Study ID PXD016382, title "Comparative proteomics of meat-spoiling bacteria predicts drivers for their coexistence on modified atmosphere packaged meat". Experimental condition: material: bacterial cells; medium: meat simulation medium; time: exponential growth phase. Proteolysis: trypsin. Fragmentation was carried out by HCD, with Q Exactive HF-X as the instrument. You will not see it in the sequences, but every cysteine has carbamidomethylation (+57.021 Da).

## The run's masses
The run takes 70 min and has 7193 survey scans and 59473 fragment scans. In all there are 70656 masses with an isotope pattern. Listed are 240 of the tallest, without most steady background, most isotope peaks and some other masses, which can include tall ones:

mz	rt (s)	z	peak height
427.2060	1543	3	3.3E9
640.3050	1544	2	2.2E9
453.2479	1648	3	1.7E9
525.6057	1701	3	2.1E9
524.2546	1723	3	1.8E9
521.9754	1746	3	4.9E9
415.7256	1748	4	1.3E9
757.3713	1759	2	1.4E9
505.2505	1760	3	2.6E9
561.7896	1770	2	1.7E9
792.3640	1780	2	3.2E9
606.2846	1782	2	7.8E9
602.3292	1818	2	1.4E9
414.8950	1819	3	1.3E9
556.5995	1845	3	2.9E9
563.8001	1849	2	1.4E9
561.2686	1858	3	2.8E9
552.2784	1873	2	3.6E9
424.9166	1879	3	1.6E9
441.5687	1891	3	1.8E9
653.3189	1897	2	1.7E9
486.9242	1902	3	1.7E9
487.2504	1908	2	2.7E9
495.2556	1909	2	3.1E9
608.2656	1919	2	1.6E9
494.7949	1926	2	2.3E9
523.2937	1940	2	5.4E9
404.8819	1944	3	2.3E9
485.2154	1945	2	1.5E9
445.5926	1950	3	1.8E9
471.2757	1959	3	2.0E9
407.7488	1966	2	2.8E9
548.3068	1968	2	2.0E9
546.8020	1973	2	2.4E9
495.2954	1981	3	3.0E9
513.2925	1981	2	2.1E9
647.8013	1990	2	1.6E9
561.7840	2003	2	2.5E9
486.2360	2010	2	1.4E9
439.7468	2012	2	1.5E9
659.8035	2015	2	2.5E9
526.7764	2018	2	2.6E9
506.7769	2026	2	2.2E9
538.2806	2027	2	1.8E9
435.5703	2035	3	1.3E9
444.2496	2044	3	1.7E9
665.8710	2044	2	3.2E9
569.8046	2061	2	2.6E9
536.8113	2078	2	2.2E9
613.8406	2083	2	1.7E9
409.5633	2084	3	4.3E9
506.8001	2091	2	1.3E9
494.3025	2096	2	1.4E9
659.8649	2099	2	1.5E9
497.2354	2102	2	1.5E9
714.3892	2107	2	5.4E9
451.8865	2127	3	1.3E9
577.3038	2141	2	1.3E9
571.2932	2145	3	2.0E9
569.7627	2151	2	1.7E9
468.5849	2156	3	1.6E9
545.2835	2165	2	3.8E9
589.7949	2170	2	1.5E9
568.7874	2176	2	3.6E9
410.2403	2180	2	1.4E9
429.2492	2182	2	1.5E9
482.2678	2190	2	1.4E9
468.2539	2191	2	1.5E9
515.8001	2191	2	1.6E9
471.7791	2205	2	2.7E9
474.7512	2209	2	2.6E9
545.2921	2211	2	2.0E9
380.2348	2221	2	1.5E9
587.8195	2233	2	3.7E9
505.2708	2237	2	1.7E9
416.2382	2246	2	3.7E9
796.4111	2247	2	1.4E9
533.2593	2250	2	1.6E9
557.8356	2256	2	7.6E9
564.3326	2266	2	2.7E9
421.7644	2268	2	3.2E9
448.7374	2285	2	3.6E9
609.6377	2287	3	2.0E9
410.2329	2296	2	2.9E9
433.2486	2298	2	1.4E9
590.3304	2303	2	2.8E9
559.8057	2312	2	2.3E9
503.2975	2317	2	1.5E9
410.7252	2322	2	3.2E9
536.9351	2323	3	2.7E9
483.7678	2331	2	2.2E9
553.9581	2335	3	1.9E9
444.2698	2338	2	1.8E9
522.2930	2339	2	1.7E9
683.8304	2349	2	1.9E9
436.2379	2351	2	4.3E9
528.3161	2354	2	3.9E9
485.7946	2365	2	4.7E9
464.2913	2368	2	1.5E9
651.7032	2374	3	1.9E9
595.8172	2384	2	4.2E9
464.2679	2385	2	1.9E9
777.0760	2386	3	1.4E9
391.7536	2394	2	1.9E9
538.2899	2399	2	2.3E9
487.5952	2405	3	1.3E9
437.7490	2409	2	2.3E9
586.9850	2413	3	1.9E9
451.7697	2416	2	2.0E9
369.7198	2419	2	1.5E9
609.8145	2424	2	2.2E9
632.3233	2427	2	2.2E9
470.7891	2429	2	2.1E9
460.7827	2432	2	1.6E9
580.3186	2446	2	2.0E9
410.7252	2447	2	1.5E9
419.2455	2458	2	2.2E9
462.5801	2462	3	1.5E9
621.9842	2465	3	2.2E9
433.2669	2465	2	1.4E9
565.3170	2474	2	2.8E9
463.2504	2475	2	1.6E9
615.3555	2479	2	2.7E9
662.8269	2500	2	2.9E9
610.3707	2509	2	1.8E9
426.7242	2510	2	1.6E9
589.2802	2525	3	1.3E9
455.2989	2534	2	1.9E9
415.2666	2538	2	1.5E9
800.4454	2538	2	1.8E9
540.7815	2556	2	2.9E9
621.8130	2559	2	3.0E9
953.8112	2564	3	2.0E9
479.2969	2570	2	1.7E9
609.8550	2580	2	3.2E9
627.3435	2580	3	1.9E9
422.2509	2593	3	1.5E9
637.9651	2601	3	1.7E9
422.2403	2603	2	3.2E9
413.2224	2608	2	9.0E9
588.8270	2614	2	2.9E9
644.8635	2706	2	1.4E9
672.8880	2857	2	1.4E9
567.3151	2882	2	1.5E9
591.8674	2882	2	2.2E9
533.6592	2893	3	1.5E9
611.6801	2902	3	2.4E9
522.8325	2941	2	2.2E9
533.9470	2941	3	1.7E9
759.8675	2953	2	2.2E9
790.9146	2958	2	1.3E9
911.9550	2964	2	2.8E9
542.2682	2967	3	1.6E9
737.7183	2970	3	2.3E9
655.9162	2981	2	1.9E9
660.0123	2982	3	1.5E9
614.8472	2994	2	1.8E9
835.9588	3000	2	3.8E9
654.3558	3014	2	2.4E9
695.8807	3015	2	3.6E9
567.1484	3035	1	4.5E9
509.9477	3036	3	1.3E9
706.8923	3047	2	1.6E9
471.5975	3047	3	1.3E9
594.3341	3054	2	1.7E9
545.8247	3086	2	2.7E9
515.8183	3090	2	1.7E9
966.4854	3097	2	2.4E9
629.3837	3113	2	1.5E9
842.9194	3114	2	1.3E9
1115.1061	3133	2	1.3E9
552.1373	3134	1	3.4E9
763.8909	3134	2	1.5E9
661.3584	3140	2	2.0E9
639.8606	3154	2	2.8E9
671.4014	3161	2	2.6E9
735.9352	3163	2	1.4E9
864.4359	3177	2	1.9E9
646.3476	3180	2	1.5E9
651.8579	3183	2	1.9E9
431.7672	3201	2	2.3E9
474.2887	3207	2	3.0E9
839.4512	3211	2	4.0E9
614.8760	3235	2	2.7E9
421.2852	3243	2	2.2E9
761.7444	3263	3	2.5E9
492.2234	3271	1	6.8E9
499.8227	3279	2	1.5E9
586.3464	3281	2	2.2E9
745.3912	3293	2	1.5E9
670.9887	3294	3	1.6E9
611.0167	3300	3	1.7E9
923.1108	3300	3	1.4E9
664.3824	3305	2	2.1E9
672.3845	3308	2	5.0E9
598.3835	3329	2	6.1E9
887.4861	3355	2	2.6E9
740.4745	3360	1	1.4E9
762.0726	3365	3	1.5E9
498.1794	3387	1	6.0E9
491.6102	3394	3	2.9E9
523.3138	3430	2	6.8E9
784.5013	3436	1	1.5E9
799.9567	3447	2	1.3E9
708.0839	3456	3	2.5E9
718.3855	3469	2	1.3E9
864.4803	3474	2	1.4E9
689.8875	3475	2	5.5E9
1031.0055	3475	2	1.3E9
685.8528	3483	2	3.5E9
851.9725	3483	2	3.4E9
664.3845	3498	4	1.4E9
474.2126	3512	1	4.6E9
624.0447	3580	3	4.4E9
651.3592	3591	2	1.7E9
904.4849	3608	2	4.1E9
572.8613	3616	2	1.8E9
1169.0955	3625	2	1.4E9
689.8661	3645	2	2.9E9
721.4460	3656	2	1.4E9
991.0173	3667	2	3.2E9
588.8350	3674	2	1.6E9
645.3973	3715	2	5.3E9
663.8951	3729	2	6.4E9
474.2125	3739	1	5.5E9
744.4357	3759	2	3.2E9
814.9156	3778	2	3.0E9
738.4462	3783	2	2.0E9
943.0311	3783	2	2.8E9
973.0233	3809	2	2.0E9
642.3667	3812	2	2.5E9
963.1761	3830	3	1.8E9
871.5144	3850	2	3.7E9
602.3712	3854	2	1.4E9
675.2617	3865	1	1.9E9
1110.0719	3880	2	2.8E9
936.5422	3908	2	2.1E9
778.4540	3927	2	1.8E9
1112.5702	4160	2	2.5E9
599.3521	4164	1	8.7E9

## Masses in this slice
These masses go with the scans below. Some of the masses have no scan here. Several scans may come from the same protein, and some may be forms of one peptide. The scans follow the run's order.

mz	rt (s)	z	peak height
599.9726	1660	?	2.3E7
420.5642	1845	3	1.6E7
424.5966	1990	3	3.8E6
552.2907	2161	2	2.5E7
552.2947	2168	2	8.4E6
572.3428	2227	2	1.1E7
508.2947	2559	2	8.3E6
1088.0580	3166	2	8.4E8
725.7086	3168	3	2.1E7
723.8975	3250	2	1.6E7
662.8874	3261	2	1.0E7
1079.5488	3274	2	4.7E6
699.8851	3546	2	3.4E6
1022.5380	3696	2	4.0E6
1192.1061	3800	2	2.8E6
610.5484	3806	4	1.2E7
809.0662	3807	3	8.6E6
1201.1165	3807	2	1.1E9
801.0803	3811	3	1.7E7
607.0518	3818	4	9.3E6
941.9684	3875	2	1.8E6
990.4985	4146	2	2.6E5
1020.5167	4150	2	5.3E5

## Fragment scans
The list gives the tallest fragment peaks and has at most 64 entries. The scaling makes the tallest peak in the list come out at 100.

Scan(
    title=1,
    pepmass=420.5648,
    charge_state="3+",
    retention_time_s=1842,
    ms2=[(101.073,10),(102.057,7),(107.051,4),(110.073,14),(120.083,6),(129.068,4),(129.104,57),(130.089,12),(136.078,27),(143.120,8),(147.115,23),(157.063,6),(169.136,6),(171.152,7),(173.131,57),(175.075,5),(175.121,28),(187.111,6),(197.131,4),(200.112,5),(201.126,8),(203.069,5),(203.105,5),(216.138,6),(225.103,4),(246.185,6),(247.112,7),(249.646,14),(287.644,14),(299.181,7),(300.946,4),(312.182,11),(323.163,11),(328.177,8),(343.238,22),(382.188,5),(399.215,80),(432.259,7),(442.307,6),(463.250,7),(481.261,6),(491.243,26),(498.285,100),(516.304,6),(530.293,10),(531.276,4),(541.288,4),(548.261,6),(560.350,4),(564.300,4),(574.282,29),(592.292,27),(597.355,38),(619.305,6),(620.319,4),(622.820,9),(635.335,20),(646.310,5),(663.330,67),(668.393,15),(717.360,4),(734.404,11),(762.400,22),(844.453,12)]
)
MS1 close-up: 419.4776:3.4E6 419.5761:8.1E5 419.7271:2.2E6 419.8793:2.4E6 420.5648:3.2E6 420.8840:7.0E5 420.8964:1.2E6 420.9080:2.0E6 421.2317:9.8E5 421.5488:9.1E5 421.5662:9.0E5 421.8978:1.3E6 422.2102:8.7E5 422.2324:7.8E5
Identified fragments:
175.12: y1 +R
312.18: y2 +H
399.22: y3 +S
200.11: y3++
498.29: y4 +V
249.65: y4++
597.36: y5 +V
299.18: y5++
668.39: y6 +A
328.18: b3 +(carb)-RAG
491.24: b4 +Y
592.29: b5 +T
663.33: b6 +A
762.40: b7 +V
382.19: y3-NH3
481.26: y4-NH3
574.28: b5-H2O
287.64: b5-H2O++
323.16: b6-H2O++
463.25: a4
564.30: a5
635.34: a6
734.40: a7
101.07: int. AG-CO
129.07: int. AG
187.11: int. VS
225.10: int. SH
110.07: imm. H
136.08: imm. Y
Suggested sequence: (carb)-RAGYTAVVSHR
How sure: 70%
Also possible: none found

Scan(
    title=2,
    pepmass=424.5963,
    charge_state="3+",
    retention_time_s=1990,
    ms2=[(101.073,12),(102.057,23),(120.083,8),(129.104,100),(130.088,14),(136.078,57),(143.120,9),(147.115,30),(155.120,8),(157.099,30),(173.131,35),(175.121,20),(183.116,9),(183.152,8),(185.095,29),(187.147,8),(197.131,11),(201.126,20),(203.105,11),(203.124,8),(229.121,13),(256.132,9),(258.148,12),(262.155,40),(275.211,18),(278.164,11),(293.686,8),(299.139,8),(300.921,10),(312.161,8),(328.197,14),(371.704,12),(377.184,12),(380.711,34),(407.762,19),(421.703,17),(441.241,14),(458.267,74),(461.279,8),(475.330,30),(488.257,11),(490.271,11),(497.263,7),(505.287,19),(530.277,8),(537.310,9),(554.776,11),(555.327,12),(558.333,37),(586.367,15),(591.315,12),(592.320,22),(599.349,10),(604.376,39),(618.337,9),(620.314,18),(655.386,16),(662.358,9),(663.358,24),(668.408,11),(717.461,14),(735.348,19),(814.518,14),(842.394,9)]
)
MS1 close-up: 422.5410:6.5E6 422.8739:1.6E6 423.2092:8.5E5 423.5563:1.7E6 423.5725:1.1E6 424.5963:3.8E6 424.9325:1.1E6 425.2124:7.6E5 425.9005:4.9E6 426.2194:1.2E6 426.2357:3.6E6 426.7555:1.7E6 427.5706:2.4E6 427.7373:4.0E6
Identified fragments:
147.12: y1 +K
275.21: y2 +K
475.33: y4 +SI
604.38: y5 +E
717.46: y6 +L
814.52: y7 +P
407.76: y7++
258.15: b2 +KE
458.27: b4 +SI
555.33: b5 +P
278.16: b5++
668.41: b6 +L
129.10: y1-H2O
130.09: y1-NH3
586.37: y5-H2O
293.69: y5-H2O++
441.24: b4-NH3
537.31: b5-H2O
102.06: imm. E
Suggested sequence: KESIPLESIKK
How sure: 99%
Also possible: none found

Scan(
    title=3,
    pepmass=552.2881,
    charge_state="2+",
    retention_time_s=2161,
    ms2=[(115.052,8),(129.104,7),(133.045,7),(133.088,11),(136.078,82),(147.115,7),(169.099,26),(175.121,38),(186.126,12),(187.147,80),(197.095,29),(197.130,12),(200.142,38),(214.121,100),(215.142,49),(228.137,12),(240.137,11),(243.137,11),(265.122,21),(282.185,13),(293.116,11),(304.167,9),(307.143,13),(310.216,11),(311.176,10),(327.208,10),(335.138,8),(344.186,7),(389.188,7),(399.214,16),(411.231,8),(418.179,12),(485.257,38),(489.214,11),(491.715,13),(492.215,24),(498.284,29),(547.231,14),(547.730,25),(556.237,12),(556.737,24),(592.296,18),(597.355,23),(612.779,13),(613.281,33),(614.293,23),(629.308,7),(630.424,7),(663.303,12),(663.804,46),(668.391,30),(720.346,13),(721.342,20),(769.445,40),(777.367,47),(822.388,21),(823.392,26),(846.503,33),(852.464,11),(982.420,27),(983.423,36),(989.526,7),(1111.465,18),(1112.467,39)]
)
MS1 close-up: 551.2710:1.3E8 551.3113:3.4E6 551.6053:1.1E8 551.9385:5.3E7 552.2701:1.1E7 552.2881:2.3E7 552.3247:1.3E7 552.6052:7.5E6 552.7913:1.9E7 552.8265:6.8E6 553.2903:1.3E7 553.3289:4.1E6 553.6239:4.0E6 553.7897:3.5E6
Identified fragments:
175.12: y1 +R
399.21: y3 +SH
498.28: y4 +V
597.36: y5 +V
668.39: y6 +A
769.45: y7 +T
989.53: y9 +GY
115.05: b1 +(carb)-A
335.14: b3 +GY
418.18: b4-H2O
489.21: b5-H2O
307.14: a3
136.08: imm. Y
Suggested sequence: (carb)-AGYTAVVSHR
How sure: 80%
Also possible: none found

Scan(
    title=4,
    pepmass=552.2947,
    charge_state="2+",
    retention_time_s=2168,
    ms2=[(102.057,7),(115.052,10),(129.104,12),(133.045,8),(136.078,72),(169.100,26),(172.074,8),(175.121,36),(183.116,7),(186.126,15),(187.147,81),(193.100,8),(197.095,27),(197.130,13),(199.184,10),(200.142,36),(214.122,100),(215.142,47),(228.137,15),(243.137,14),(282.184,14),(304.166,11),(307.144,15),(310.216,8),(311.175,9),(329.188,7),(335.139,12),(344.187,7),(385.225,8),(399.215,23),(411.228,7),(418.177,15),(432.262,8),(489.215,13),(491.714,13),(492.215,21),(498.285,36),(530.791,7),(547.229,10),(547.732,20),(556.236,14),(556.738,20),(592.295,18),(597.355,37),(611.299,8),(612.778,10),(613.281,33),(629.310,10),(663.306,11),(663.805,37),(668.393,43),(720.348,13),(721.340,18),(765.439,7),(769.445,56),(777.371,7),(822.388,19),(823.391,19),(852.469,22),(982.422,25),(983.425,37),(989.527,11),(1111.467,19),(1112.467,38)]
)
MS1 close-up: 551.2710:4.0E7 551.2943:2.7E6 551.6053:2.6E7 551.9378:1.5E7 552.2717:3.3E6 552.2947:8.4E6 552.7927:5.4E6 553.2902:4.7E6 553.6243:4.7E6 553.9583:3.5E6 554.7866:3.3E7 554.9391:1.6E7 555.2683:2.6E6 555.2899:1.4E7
Identified fragments:
175.12: y1 +R
399.22: y3 +SH
498.29: y4 +V
597.36: y5 +V
668.39: y6 +A
769.45: y7 +T
385.23: y7++
989.53: y9 +GY
115.05: b1 +(carb)-A
172.07: b2 +G
335.14: b3 +Y
418.18: b4-H2O
489.22: b5-H2O
307.14: a3
136.08: imm. Y
Suggested sequence: (carb)-AGYTAVVSHR
How sure: 85%
Also possible: none found

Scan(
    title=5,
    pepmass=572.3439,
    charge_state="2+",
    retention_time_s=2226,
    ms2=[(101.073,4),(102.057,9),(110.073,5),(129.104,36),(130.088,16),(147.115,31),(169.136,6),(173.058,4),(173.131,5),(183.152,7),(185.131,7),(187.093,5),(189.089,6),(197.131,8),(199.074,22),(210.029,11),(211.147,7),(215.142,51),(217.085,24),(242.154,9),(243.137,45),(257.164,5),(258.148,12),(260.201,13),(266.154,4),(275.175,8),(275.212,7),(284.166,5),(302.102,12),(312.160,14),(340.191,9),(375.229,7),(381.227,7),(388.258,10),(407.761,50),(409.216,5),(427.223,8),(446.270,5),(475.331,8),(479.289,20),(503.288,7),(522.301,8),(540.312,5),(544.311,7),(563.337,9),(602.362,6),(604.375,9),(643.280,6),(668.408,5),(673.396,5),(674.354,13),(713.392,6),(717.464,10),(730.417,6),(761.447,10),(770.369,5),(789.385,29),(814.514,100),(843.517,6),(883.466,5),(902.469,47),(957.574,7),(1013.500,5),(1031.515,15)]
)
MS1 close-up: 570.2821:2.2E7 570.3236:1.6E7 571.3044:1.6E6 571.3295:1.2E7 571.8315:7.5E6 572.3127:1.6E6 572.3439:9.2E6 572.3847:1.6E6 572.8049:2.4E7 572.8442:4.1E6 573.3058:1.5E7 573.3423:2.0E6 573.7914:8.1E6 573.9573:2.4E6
Relative to scan 2, the neutral mass is about 128.09 Da lighter. The peaks in common include scan 2's y1, y2, y4, y5, y6, y7 and y7++. Shifted by that mass: that scan's b5 to 427.22 (b4 here), b6 to 540.31 (b5 here).
Identified fragments:
147.12: y1 +K
275.21: y2 +K
475.33: y4 +SI
604.38: y5 +E
717.46: y6 +L
814.51: y7 +P
407.76: y7++
217.09: b2 +ES
427.22: b4 +IP
540.31: b5 +L
129.10: y1-H2O
130.09: y1-NH3
199.07: b2-H2O
312.16: b3-H2O
409.22: b4-H2O
522.30: b5-H2O
102.06: a1
189.09: a2
563.34: p-H2O++
340.19: int. PLE
668.41: int. PLESIK
Suggested sequence: ESIPLESIKK
How sure: 99%
Also possible: none found

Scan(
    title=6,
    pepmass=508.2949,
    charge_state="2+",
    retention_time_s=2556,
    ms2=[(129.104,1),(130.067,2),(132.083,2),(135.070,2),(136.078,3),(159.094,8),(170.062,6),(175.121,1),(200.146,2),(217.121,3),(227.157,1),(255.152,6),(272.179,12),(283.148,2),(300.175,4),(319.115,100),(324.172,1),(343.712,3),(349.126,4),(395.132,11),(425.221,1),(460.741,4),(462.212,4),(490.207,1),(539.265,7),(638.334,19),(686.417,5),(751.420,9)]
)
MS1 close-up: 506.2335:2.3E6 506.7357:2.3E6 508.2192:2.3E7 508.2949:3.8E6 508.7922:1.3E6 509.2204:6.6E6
Identified fragments:
686.42: y6
343.71: y6++
Suggested sequence: ESIPLESIK
How sure: 60%
Also possible: none found

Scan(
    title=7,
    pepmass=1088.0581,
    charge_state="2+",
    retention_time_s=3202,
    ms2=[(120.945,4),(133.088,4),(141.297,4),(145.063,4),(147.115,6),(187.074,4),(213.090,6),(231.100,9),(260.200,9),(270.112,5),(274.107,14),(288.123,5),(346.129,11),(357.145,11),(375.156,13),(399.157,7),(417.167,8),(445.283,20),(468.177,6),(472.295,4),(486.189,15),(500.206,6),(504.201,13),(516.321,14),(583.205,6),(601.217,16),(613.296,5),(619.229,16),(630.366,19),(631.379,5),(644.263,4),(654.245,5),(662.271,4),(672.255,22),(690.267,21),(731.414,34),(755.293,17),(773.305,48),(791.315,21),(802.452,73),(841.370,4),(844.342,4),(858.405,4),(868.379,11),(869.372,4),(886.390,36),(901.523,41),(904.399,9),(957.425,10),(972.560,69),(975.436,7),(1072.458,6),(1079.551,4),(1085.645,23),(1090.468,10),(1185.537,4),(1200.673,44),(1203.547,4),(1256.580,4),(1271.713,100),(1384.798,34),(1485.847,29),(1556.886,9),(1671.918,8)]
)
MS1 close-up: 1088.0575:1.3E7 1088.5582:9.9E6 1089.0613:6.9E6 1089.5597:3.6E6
Identified fragments:
147.12: y1 +K
260.20: y2 +I
445.28: y4 +GQ
516.32: y5 +A
630.37: y6 +N
731.41: y7 +T
802.45: y8 +A
901.52: y9 +V
972.56: y10 +A
1085.65: y11 +I
1200.67: y12 +D
1271.71: y13 +A
1384.80: y14 +I
1485.85: y15 +T
1556.89: y16 +A
1671.92: y17 +D
145.06: b2 +SG
274.11: b3 +E
375.16: b4 +T
504.20: b5 +E
619.23: b6 +D
690.27: b7 +A
791.32: b8 +T
904.40: b9 +I
975.44: b10 +A
1090.47: b11 +D
1203.55: b12 +I
357.15: b4-H2O
486.19: b5-H2O
601.22: b6-H2O
672.26: b7-H2O
773.31: b8-H2O
886.39: b9-H2O
957.43: b10-H2O
1072.46: b11-H2O
1185.54: b12-H2O
1256.58: b13-H2O
662.27: a7
1079.55: p-NH3++
187.07: int. GE
213.09: int. ET-H2O
231.10: int. ET
270.11: int. GET-H2O
288.12: int. GET
346.13: int. TED
417.17: int. GETE
Suggested sequence: SGETEDATIADIAVATNAGQIK
How sure: 99%
Also possible: none found

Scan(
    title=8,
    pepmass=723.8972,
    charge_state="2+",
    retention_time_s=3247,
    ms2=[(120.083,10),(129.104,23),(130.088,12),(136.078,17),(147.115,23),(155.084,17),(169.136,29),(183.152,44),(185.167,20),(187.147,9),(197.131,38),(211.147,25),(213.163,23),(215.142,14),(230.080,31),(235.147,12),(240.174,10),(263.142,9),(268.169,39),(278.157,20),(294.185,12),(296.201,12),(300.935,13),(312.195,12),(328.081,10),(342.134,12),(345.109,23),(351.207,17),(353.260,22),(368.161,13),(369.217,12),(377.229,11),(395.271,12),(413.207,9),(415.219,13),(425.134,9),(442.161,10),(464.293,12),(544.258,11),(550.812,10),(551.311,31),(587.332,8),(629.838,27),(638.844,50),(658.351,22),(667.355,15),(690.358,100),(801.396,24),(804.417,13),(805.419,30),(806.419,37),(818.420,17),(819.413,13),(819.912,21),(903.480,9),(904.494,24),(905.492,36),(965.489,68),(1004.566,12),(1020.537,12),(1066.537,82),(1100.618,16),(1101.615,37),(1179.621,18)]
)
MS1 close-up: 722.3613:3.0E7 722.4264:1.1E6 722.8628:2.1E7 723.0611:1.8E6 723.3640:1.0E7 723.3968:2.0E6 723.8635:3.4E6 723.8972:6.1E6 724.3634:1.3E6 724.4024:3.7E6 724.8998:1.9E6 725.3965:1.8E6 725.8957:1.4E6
Identified fragments:
147.12: y1 +K
278.16: y2 +M
377.23: y3 +V
690.36: y6 +PSE
818.42: y7 +Q
965.49: y8 +F
1066.54: y9 +T
1179.62: y10 +L
638.84: y11++ +P
667.36: y12++ +G
268.17: b3 +IGP
129.10: y1-H2O
130.09: y1-NH3
801.40: y7-NH3
629.84: y11-H2O++
658.35: y12-H2O++
464.29: b5-H2O
240.17: a3
294.19: int. PLT-H2O
312.20: int. PLT
369.22: int. GPLT
413.21: int. PSEV
120.08: imm. F
Suggested sequence: IGPLTFQPSEVMK
How sure: 99%
Also possible: none found
Another precursor seems to contribute: DNDPVVFLEHMK, charge 2, m/z 722.36; its peaks: b2 230.08, b3 345.11, y3 415.22, b4 442.16, y4 544.26, y6 804.42

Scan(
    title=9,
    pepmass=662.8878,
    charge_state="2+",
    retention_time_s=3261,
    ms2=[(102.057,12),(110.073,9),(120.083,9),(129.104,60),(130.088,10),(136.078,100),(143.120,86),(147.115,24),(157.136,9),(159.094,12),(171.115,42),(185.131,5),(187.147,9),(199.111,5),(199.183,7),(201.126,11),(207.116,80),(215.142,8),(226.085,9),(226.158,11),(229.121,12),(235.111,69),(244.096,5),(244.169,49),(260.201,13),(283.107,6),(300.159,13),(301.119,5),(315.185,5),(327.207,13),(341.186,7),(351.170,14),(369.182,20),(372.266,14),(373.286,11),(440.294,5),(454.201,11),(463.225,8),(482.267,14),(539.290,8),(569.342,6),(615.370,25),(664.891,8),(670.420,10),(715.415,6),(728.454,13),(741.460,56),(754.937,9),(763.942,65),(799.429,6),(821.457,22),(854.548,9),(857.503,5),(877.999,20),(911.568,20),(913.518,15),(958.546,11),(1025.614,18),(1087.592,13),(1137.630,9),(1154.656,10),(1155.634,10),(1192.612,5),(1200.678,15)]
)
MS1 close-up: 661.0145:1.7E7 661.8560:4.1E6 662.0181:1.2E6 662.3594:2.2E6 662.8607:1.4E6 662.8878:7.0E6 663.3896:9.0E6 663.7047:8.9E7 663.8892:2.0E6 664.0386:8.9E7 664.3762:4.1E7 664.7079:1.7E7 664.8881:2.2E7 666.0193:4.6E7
Identified fragments:
147.12: y1 +K
260.20: y2 +I
373.29: y3 +L
670.42: y6 +N(-nh3)SI
741.46: y7 +A
854.55: y8 +I
911.57: y9 +G
1025.61: y10 +N
1154.66: y11 +E
171.12: b2 +GI
300.16: b3 +E
129.10: y1-H2O
130.09: y1-NH3
1137.63: y11-NH3
454.20: b5-NH3
143.12: a2
283.11: int. ENG-H2O
301.12: int. ENG
369.18: int. IAN(-nh3)S
102.06: imm. E
Suggested sequence: GIENGIAN(-nh3)SILIK
How sure: 70%
Also possible: none found

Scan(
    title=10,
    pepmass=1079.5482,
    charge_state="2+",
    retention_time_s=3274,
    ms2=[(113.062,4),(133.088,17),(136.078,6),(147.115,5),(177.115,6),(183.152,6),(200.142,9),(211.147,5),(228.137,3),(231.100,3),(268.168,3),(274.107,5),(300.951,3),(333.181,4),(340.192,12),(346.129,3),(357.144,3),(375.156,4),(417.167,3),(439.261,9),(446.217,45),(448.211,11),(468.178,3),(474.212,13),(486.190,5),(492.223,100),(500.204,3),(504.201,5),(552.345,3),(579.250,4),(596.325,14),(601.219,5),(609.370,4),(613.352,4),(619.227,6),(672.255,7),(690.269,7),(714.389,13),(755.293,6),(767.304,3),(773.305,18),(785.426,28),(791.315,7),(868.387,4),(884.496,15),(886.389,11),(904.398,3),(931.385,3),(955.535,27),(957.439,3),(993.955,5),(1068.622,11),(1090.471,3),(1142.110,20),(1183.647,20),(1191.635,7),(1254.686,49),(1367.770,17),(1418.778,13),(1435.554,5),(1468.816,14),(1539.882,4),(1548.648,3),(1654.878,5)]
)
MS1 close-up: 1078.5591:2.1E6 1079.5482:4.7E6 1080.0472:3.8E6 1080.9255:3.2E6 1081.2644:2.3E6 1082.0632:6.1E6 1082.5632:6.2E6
Relative to scan 7, the neutral mass is about 17.02 Da lighter. Shared peaks include scan 7's b4, b5, b6, b7, b8, b9, b11 and y1. Shifted by that mass: that scan's y7 to 714.39, y8 to 785.43, y9 to 884.50, y10 to 955.54, y11 to 1068.62.
Identified fragments:
147.12: y1 +K
714.39: y7
785.43: y8 +A
884.50: y9 +V
955.54: y10 +A
1068.62: y11 +I
1183.65: y12 +D
1254.69: y13 +A
1367.77: y14 +I
1468.82: y15 +T
1654.88: y17 +DA
274.11: b3 +SGE
375.16: b4 +T
504.20: b5 +E
619.23: b6 +D
690.27: b7 +A
791.32: b8 +T
904.40: b9 +I
1090.47: b11 +AD
357.14: b4-H2O
486.19: b5-H2O
601.22: b6-H2O
672.26: b7-H2O
773.31: b8-H2O
886.39: b9-H2O
957.44: b10-H2O
231.10: int. ET
346.13: int. TED
417.17: int. GETE
Suggested sequence: SGETEDATIADIAVATN(-nh3)AGQIK
How sure: 50%
Also possible: SGETEDATIADIAVATNAGQ(-nh3)IK (confidence 20%)

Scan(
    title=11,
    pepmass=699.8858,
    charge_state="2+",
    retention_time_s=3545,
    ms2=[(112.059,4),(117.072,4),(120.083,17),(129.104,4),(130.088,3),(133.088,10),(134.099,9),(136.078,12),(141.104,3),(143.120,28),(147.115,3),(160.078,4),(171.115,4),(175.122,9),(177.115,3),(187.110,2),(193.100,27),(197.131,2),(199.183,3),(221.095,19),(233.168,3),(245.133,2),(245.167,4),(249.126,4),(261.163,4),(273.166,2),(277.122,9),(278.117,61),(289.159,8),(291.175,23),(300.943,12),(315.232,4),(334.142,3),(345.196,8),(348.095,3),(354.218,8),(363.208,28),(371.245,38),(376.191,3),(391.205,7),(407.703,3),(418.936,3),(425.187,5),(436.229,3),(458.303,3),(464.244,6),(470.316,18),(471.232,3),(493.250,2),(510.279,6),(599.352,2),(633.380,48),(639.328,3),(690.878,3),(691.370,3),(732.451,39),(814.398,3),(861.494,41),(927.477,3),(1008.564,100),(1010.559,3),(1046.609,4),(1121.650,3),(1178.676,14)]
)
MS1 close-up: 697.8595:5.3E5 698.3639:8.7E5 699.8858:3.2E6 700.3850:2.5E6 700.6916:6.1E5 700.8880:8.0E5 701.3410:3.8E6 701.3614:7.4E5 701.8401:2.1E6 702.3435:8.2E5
Identified fragments:
175.12: y1 +R
371.25: y3 +PV
470.32: y4 +V
633.38: y5 +Y
732.45: y6 +V
861.49: y7 +E
1008.56: y8 +F
1121.65: y9 +I
1178.68: y10 +G
221.10: b2 +GY
278.12: b3 +G
391.21: b4 +I
354.22: y3-NH3
193.10: a2
363.21: a4
690.88: p-H2O++
691.37: p-NH3++
143.12: int. GI-CO
171.12: int. GI
197.13: int. VP
233.17: int. IF-CO
249.13: int. FE-CO
261.16: int. IF
277.12: int. FE
376.19: int. FEV
120.08: imm. F
136.08: imm. Y
Suggested sequence: GYGIFEVYVPVR
How sure: 99%
Also possible: none found

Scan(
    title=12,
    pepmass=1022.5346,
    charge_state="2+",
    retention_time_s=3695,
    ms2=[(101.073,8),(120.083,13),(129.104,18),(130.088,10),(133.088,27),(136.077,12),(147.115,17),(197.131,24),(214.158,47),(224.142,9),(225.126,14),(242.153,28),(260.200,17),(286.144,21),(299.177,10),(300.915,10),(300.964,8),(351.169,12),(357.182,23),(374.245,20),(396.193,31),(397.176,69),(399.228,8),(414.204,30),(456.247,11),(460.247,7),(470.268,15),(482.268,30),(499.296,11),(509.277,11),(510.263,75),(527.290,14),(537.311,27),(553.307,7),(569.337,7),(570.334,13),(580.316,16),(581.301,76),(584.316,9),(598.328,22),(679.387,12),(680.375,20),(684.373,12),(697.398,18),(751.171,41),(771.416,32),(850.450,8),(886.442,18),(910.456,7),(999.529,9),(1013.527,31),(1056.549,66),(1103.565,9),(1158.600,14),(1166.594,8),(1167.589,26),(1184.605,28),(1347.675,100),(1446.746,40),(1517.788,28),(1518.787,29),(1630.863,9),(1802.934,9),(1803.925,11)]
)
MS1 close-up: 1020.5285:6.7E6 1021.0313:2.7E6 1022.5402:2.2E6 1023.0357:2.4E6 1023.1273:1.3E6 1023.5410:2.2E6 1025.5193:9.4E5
Identified fragments:
147.12: y1 +K
260.20: y2 +L
374.25: y3 +N
537.31: y4 +Y
771.42: y6 +SF
886.44: y7 +D
999.53: y8 +L
1056.55: y9 +G
1184.61: y10 +Q
1347.68: y11 +Y
1446.75: y12 +V
1517.79: y13 +A
1630.86: y14 +L
1802.93: y16 +GD
242.15: b2 +QL
299.18: b3 +G
414.20: b4 +D
527.29: b5 +L
598.33: b6 +A
697.40: b7 +V
129.10: y1-H2O
130.09: y1-NH3
1166.59: y10-H2O
1167.59: y10-NH3
224.14: b2-H2O
225.13: b2-NH3
396.19: b4-H2O
397.18: b4-NH3
509.28: b5-H2O
510.26: b5-NH3
580.32: b6-H2O
581.30: b6-NH3
679.39: b7-H2O
680.38: b7-NH3
101.07: a1
214.16: a2
499.30: a5
570.33: a6
1013.53: p-H2O++
286.14: int. LGD
357.18: int. GDLA
399.23: int. LGDL
120.08: imm. F
136.08: imm. Y
1518.79: y13 13C
1803.93: y16 13C
Suggested sequence: QLGDLAVYQGLDSFYNLK
How sure: 99%
Also possible: none found

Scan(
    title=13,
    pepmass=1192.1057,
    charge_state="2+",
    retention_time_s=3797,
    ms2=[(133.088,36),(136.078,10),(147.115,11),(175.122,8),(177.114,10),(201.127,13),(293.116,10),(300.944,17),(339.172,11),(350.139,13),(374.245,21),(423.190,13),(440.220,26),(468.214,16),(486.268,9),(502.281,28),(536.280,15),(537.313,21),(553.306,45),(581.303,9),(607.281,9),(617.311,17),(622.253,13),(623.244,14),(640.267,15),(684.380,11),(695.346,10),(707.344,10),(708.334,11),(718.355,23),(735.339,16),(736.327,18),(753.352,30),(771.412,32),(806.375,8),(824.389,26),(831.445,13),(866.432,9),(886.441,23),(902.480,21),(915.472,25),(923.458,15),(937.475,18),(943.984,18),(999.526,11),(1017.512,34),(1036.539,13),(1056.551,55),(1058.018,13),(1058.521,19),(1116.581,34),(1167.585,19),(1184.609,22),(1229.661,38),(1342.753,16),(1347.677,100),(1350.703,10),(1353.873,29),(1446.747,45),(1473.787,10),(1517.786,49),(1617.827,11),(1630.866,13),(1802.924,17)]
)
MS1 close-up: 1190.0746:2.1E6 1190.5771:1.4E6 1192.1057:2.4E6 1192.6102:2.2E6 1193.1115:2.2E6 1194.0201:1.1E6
Relative to scan 12, the neutral mass is about 339.14 Da heavier. Recurring here: that scan's y8, y9, y10, y11, y12, y13, y14 and y16. Moved by the same mass: that scan's b2 to 581.30 (b5 here), b4 to 753.35 (b7 here), b5 to 866.43 (b8 here), b6 to 937.48 (b9 here), b7 to 1036.54 (b10 here).
Identified fragments:
147.12: y1 +K
374.25: y3 +NL
537.31: y4 +Y
684.38: y5 +F
771.41: y6 +S
886.44: y7 +D
999.53: y8 +L
1056.55: y9 +G
1184.61: y10 +Q
1347.68: y11 +Y
1446.75: y12 +V
1517.79: y13 +A
1630.87: y14 +L
1802.92: y16 +GD
468.21: b4
581.30: b5 +L
753.35: b7 +GD
866.43: b8 +L
937.48: b9 +A
1036.54: b10 +V
1167.59: y10-NH3
735.34: b7-H2O
736.33: b7-NH3
440.22: a4
553.31: a5
339.17: int. D(-h2o)QL
350.14: int. DSF
136.08: imm. Y
Suggested sequence: IED(-h2o)QLGDLAVYQGLDSFYNLK
How sure: 60%
Also possible: IE(-h2o)DQLGDLAVYQGLDSFYNLK (confidence 30%)

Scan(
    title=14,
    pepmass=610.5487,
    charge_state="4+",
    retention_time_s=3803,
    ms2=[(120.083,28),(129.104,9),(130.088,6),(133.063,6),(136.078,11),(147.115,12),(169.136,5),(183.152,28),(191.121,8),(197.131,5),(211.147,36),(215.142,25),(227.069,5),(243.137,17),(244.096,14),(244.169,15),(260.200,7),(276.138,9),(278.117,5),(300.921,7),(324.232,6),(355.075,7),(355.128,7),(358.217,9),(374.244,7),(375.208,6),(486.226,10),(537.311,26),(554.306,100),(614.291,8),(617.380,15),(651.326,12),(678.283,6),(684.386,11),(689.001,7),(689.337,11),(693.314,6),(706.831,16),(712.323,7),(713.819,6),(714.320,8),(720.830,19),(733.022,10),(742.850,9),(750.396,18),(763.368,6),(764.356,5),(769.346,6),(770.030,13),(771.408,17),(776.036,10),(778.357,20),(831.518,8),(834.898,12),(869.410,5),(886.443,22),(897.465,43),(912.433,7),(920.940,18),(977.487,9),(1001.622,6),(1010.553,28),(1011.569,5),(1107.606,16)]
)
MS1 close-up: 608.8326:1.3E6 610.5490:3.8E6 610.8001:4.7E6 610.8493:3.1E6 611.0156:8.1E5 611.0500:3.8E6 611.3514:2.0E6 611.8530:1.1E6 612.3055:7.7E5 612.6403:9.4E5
Identified fragments: nothing assigned
Suggested sequence: not identified

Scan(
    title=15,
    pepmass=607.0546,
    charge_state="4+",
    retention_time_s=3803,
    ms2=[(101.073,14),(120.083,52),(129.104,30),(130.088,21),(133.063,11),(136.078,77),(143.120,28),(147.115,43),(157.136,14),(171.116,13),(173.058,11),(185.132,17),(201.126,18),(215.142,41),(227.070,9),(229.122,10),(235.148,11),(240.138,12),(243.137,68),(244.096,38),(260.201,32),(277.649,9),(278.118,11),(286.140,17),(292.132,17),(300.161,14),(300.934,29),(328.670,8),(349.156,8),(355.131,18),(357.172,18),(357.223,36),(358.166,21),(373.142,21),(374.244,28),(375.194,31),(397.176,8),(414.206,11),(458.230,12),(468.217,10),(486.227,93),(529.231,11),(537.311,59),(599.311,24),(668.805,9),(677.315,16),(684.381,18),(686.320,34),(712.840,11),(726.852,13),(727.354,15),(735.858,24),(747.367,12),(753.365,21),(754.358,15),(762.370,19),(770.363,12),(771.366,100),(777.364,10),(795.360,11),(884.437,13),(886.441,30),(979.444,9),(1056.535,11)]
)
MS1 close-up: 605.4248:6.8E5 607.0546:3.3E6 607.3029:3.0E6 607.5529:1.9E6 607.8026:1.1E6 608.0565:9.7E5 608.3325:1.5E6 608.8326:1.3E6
Identified fragments: nothing assigned
Suggested sequence: no reliable match

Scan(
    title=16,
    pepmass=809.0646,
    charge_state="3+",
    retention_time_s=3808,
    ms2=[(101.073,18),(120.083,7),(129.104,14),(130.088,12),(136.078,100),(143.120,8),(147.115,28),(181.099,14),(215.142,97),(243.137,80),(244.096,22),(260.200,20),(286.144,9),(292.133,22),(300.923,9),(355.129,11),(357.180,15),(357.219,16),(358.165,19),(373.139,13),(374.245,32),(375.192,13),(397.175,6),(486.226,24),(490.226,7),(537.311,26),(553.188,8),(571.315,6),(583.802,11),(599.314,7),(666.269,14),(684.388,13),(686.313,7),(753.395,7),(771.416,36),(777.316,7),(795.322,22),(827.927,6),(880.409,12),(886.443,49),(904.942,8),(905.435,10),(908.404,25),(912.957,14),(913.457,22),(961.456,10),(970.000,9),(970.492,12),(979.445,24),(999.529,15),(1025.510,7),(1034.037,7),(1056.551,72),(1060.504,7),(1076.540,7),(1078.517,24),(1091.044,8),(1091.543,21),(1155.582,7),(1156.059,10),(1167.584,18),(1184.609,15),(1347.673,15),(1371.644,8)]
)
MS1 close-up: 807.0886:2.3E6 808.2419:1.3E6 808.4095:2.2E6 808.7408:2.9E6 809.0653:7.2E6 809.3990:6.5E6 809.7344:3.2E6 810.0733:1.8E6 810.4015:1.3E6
Relative to scan 12, this peptide measures about 381.12 Da heavier. Recurring here: scan 12's y3, y4, y6, y7, y8, y9, y10 and y11. Moved by the same mass: that scan's b4 to 795.32 (b7 here), b5 to 908.40 (b8 here), b6 to 979.45 (b9 here), b7 to 1078.52 (b10 here).
Identified fragments:
147.12: y1 +K
260.20: y2 +L
374.25: y3 +N
537.31: y4 +Y
771.42: y6 +SF
886.44: y7 +D
999.53: y8 +L
1056.55: y9 +G
1184.61: y10 +Q
1347.67: y11 +Y
970.49: y17++
243.14: b2 +IE
358.17: b3 +D
486.23: b4 +Q
599.31: b5 +L
795.32: b7 +GD(al)
908.40: b8 +L
979.45: b9 +A
1078.52: b10 +V
129.10: y1-H2O
130.09: y1-NH3
357.22: y3-NH3
1167.58: y10-NH3
583.80: y10-H2O++
904.94: y16-H2O++
905.44: y16-NH3++
1025.51: y18-H2O++
777.32: b7-H2O
1060.50: b10-H2O
215.14: a2
571.32: a5
880.41: a8
244.10: int. DQ
286.14: int. GLD
292.13: int. YQ
355.13: int. EDQ-H2O
357.18: int. DQL
373.14: int. EDQ
101.07: imm. Q
120.08: imm. F
136.08: imm. Y
Suggested sequence: IEDQLGDLAVYQGLDSFYNLK and an aluminium ion in place of three protons (+23.958 Da), position not fixed by the fragments
How sure: 90%
Also possible: none found

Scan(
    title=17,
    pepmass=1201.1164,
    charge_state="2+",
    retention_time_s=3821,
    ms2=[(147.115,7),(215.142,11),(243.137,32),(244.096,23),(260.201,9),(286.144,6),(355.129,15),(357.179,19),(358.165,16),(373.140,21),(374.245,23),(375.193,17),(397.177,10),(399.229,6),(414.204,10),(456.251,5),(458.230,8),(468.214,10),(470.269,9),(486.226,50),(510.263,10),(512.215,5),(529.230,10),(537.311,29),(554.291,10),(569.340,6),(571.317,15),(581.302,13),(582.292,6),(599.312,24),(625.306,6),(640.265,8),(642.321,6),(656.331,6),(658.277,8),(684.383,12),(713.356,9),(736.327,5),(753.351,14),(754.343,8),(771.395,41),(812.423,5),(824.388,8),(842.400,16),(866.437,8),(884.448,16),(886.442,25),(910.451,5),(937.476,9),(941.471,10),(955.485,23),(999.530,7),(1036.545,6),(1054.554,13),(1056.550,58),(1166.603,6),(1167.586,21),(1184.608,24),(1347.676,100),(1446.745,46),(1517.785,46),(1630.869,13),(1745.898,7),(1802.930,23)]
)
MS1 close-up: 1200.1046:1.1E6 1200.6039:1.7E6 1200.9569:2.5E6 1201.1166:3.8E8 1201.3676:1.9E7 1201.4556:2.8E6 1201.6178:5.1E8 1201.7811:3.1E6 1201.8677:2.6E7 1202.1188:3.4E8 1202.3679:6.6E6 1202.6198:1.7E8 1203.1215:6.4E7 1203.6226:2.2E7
Relative to scan 16, this peptide measures about 23.95 Da lighter. Recurring here: that scan's y2, y3, y4, y7, y8, y9, y10 and y11. Shifted by that mass: that scan's b8 to 884.45, b9 to 955.49, b10 to 1054.55.
Identified fragments:
147.12: y1 +K
260.20: y2 +L
374.25: y3 +N
537.31: y4 +Y
684.38: y5 +F
886.44: y7 +DS
999.53: y8 +L
1056.55: y9 +G
1184.61: y10 +Q
1347.68: y11 +Y
1446.75: y12 +V
1517.79: y13 +A
1630.87: y14 +L
1745.90: y15 +D
1802.93: y16 +G
243.14: b2 +IE
358.17: b3 +D
486.23: b4 +Q
599.31: b5 +L
656.33: b6 +G
884.45: b8 +DL
955.49: b9 +A
1054.55: b10 +V
1166.60: y10-H2O
1167.59: y10-NH3
468.21: b4-H2O
581.30: b5-H2O
753.35: b7-H2O
754.34: b7-NH3
866.44: b8-H2O
937.48: b9-H2O
1036.55: b10-H2O
215.14: a2
458.23: a4
571.32: a5
244.10: int. DQ
286.14: int. LGD
355.13: int. EDQ-H2O
357.18: int. DQL
373.14: int. EDQ
399.23: int. LGDL
414.20: int. DQLG
Suggested sequence: IEDQLGDLAVYQGLDSFYNLK
How sure: 99%
Also possible: none found

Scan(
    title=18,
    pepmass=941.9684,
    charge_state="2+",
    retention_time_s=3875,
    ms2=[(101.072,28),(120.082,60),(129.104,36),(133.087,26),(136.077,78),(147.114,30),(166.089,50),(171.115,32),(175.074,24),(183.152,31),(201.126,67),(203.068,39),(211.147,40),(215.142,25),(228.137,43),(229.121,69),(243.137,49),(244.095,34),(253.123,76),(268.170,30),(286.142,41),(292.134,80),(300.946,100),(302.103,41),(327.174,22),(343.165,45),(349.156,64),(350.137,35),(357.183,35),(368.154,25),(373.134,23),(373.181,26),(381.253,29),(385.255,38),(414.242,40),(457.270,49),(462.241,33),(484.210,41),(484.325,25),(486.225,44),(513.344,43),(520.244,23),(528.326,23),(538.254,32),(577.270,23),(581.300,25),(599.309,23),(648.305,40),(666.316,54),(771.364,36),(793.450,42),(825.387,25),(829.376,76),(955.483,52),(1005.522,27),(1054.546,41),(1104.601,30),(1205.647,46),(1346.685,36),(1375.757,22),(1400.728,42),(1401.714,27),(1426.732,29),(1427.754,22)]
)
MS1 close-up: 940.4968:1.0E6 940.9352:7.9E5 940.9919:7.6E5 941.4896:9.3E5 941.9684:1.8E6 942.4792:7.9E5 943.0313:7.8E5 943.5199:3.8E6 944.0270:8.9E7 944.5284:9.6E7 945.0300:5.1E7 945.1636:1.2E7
Compared with scan 17, this peptide measures about 518.30 Da lighter. Recurring here: that scan's b2, b4, b5, b9 and b10. Shifted by that mass: that scan's y5 to 166.09 (y1 here), y7 to 368.15 (y3 here), y9 to 538.25 (y5 here), y10 to 666.32 (y6 here), y11 to 829.38 (y7 here).
Identified fragments:
166.09: y1 +F
253.12: y2 +S
368.15: y3 +D
538.25: y5 +GL
666.32: y6 +Q
829.38: y7 +Y
243.14: b2 +IE
486.23: b4 +DQ
599.31: b5 +L
771.36: b7 +GD
955.48: b9 +LA
1054.55: b10 +V
350.14: y3-H2O
520.24: y5-H2O
648.31: y6-H2O
581.30: b5-H2O
215.14: a2
286.14: int. LGD
349.16: int. YQG
357.18: int. DQL
462.24: int. AVYQ
101.07: imm. Q
120.08: imm. F
136.08: imm. Y
Suggested sequence: IEDQLGDLAVYQGLDSF
How sure: 99%
Also possible: none found

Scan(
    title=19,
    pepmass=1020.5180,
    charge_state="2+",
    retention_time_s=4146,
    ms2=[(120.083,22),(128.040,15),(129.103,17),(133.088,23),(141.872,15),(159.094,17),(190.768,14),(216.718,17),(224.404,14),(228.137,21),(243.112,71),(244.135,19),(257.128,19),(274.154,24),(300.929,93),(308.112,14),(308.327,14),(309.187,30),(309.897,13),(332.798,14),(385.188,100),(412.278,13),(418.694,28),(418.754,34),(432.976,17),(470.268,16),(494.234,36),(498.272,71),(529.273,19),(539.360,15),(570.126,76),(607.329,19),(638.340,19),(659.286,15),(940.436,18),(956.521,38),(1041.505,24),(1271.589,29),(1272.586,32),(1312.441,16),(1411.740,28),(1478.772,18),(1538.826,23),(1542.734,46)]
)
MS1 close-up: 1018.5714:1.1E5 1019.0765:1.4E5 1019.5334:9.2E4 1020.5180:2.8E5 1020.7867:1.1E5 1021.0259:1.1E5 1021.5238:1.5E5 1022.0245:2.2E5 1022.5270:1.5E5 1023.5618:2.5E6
Identified fragments:
494.23: y4
607.33: y5 +I
1041.51: y9
1271.59: y11 +TE
1542.73: y14 +GTL
257.13: b2 +(carb)-VN
385.19: b3 +Q
498.27: b4 +I
129.10: y1-H2O
638.34: b6-H2O
120.08: imm. F
1272.59: y11 13C
Suggested sequence: (carb)-VNQIGTLTETFDAIEM(ox)AK
How sure: 40%
Also possible: none found

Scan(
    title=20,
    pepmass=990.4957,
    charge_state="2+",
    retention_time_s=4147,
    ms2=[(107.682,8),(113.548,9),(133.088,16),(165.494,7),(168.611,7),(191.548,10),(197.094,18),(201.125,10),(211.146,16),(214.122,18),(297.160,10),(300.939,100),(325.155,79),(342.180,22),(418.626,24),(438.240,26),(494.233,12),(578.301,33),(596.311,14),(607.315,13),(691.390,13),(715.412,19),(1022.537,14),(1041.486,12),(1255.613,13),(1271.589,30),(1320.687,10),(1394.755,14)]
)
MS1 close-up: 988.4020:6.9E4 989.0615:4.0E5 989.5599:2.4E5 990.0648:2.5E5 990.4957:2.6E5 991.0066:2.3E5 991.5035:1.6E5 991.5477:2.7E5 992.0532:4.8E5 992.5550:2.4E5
Identified fragments: nothing assigned
Suggested sequence: unknown

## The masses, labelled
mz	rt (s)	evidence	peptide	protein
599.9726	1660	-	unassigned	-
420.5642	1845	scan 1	(carb)-RAGYTAVVSHR (uncertain)	eno, if the peptide is right
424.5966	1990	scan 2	KESIPLESIKK	Pore-forming protein (A0A7Z8CZ57)
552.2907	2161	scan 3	(carb)-AGYTAVVSHR (uncertain)	eno, if the peptide is right
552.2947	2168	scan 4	(carb)-AGYTAVVSHR	eno
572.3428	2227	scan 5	ESIPLESIKK	Pore-forming protein (A0A7Z8CZ57)
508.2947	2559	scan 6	ESIPLESIK (uncertain)	Pore-forming protein (A0A7Z8CZ57), if the peptide is right
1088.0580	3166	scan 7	SGETEDATIADIAVATNAGQIK	eno
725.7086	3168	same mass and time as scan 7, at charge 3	SGETEDATIADIAVATNAGQIK	eno
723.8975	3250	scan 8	IGPLTFQPSEVMK	Rod shape-determining protein RodA (A0AAW8RB95)
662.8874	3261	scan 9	GIENGIAN(-nh3)SILIK (uncertain)	eno, if the peptide is right
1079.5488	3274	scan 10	SGETEDATIADIAVATN(-nh3)AGQIK (uncertain)	eno, if the peptide is right
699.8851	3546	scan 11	GYGIFEVYVPVR	Rod shape-determining protein RodA (A0AAW8RB95)
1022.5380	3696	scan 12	QLGDLAVYQGLDSFYNLK	eno
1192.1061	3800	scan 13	IED(-h2o)QLGDLAVYQGLDSFYNLK (site uncertain)	eno
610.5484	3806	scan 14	unassigned	-
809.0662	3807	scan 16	IEDQLGDLAVYQGLDSFYNLK plus an aluminium ion in place of three protons (+23.958 Da), site not determined	eno
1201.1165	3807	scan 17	IEDQLGDLAVYQGLDSFYNLK	eno
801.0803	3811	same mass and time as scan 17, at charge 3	IEDQLGDLAVYQGLDSFYNLK	eno
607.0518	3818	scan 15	unassigned	-
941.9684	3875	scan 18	IEDQLGDLAVYQGLDSF	eno
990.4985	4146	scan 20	unassigned	-
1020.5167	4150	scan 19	(carb)-VNQIGTLTETFDAIEM(ox)AK (only a guess)	eno, if the peptide is right

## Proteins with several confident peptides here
- Scans 2 and 5: 2 peptides of Pore-forming protein (CKN69_10325, A0A7Z8CZ57). These scans cover residues 82-92 of its 159 residues. Scan 6 may belong here too.
- Scans 4, 7, 12, 13, 16, 17 and 18: 5 peptides of Enolase (eno, A0A2R7ZY60). These scans cover residues 359-390 and 409-429 of its 431 residues. Scans 1, 3, 9, 10 and 19 may belong here too.
- Scans 8 and 11: 2 peptides of Rod shape-determining protein RodA (MX635_10095, A0AAW8RB95). These scans cover residues 110-122 and 267-278 of its 394 residues.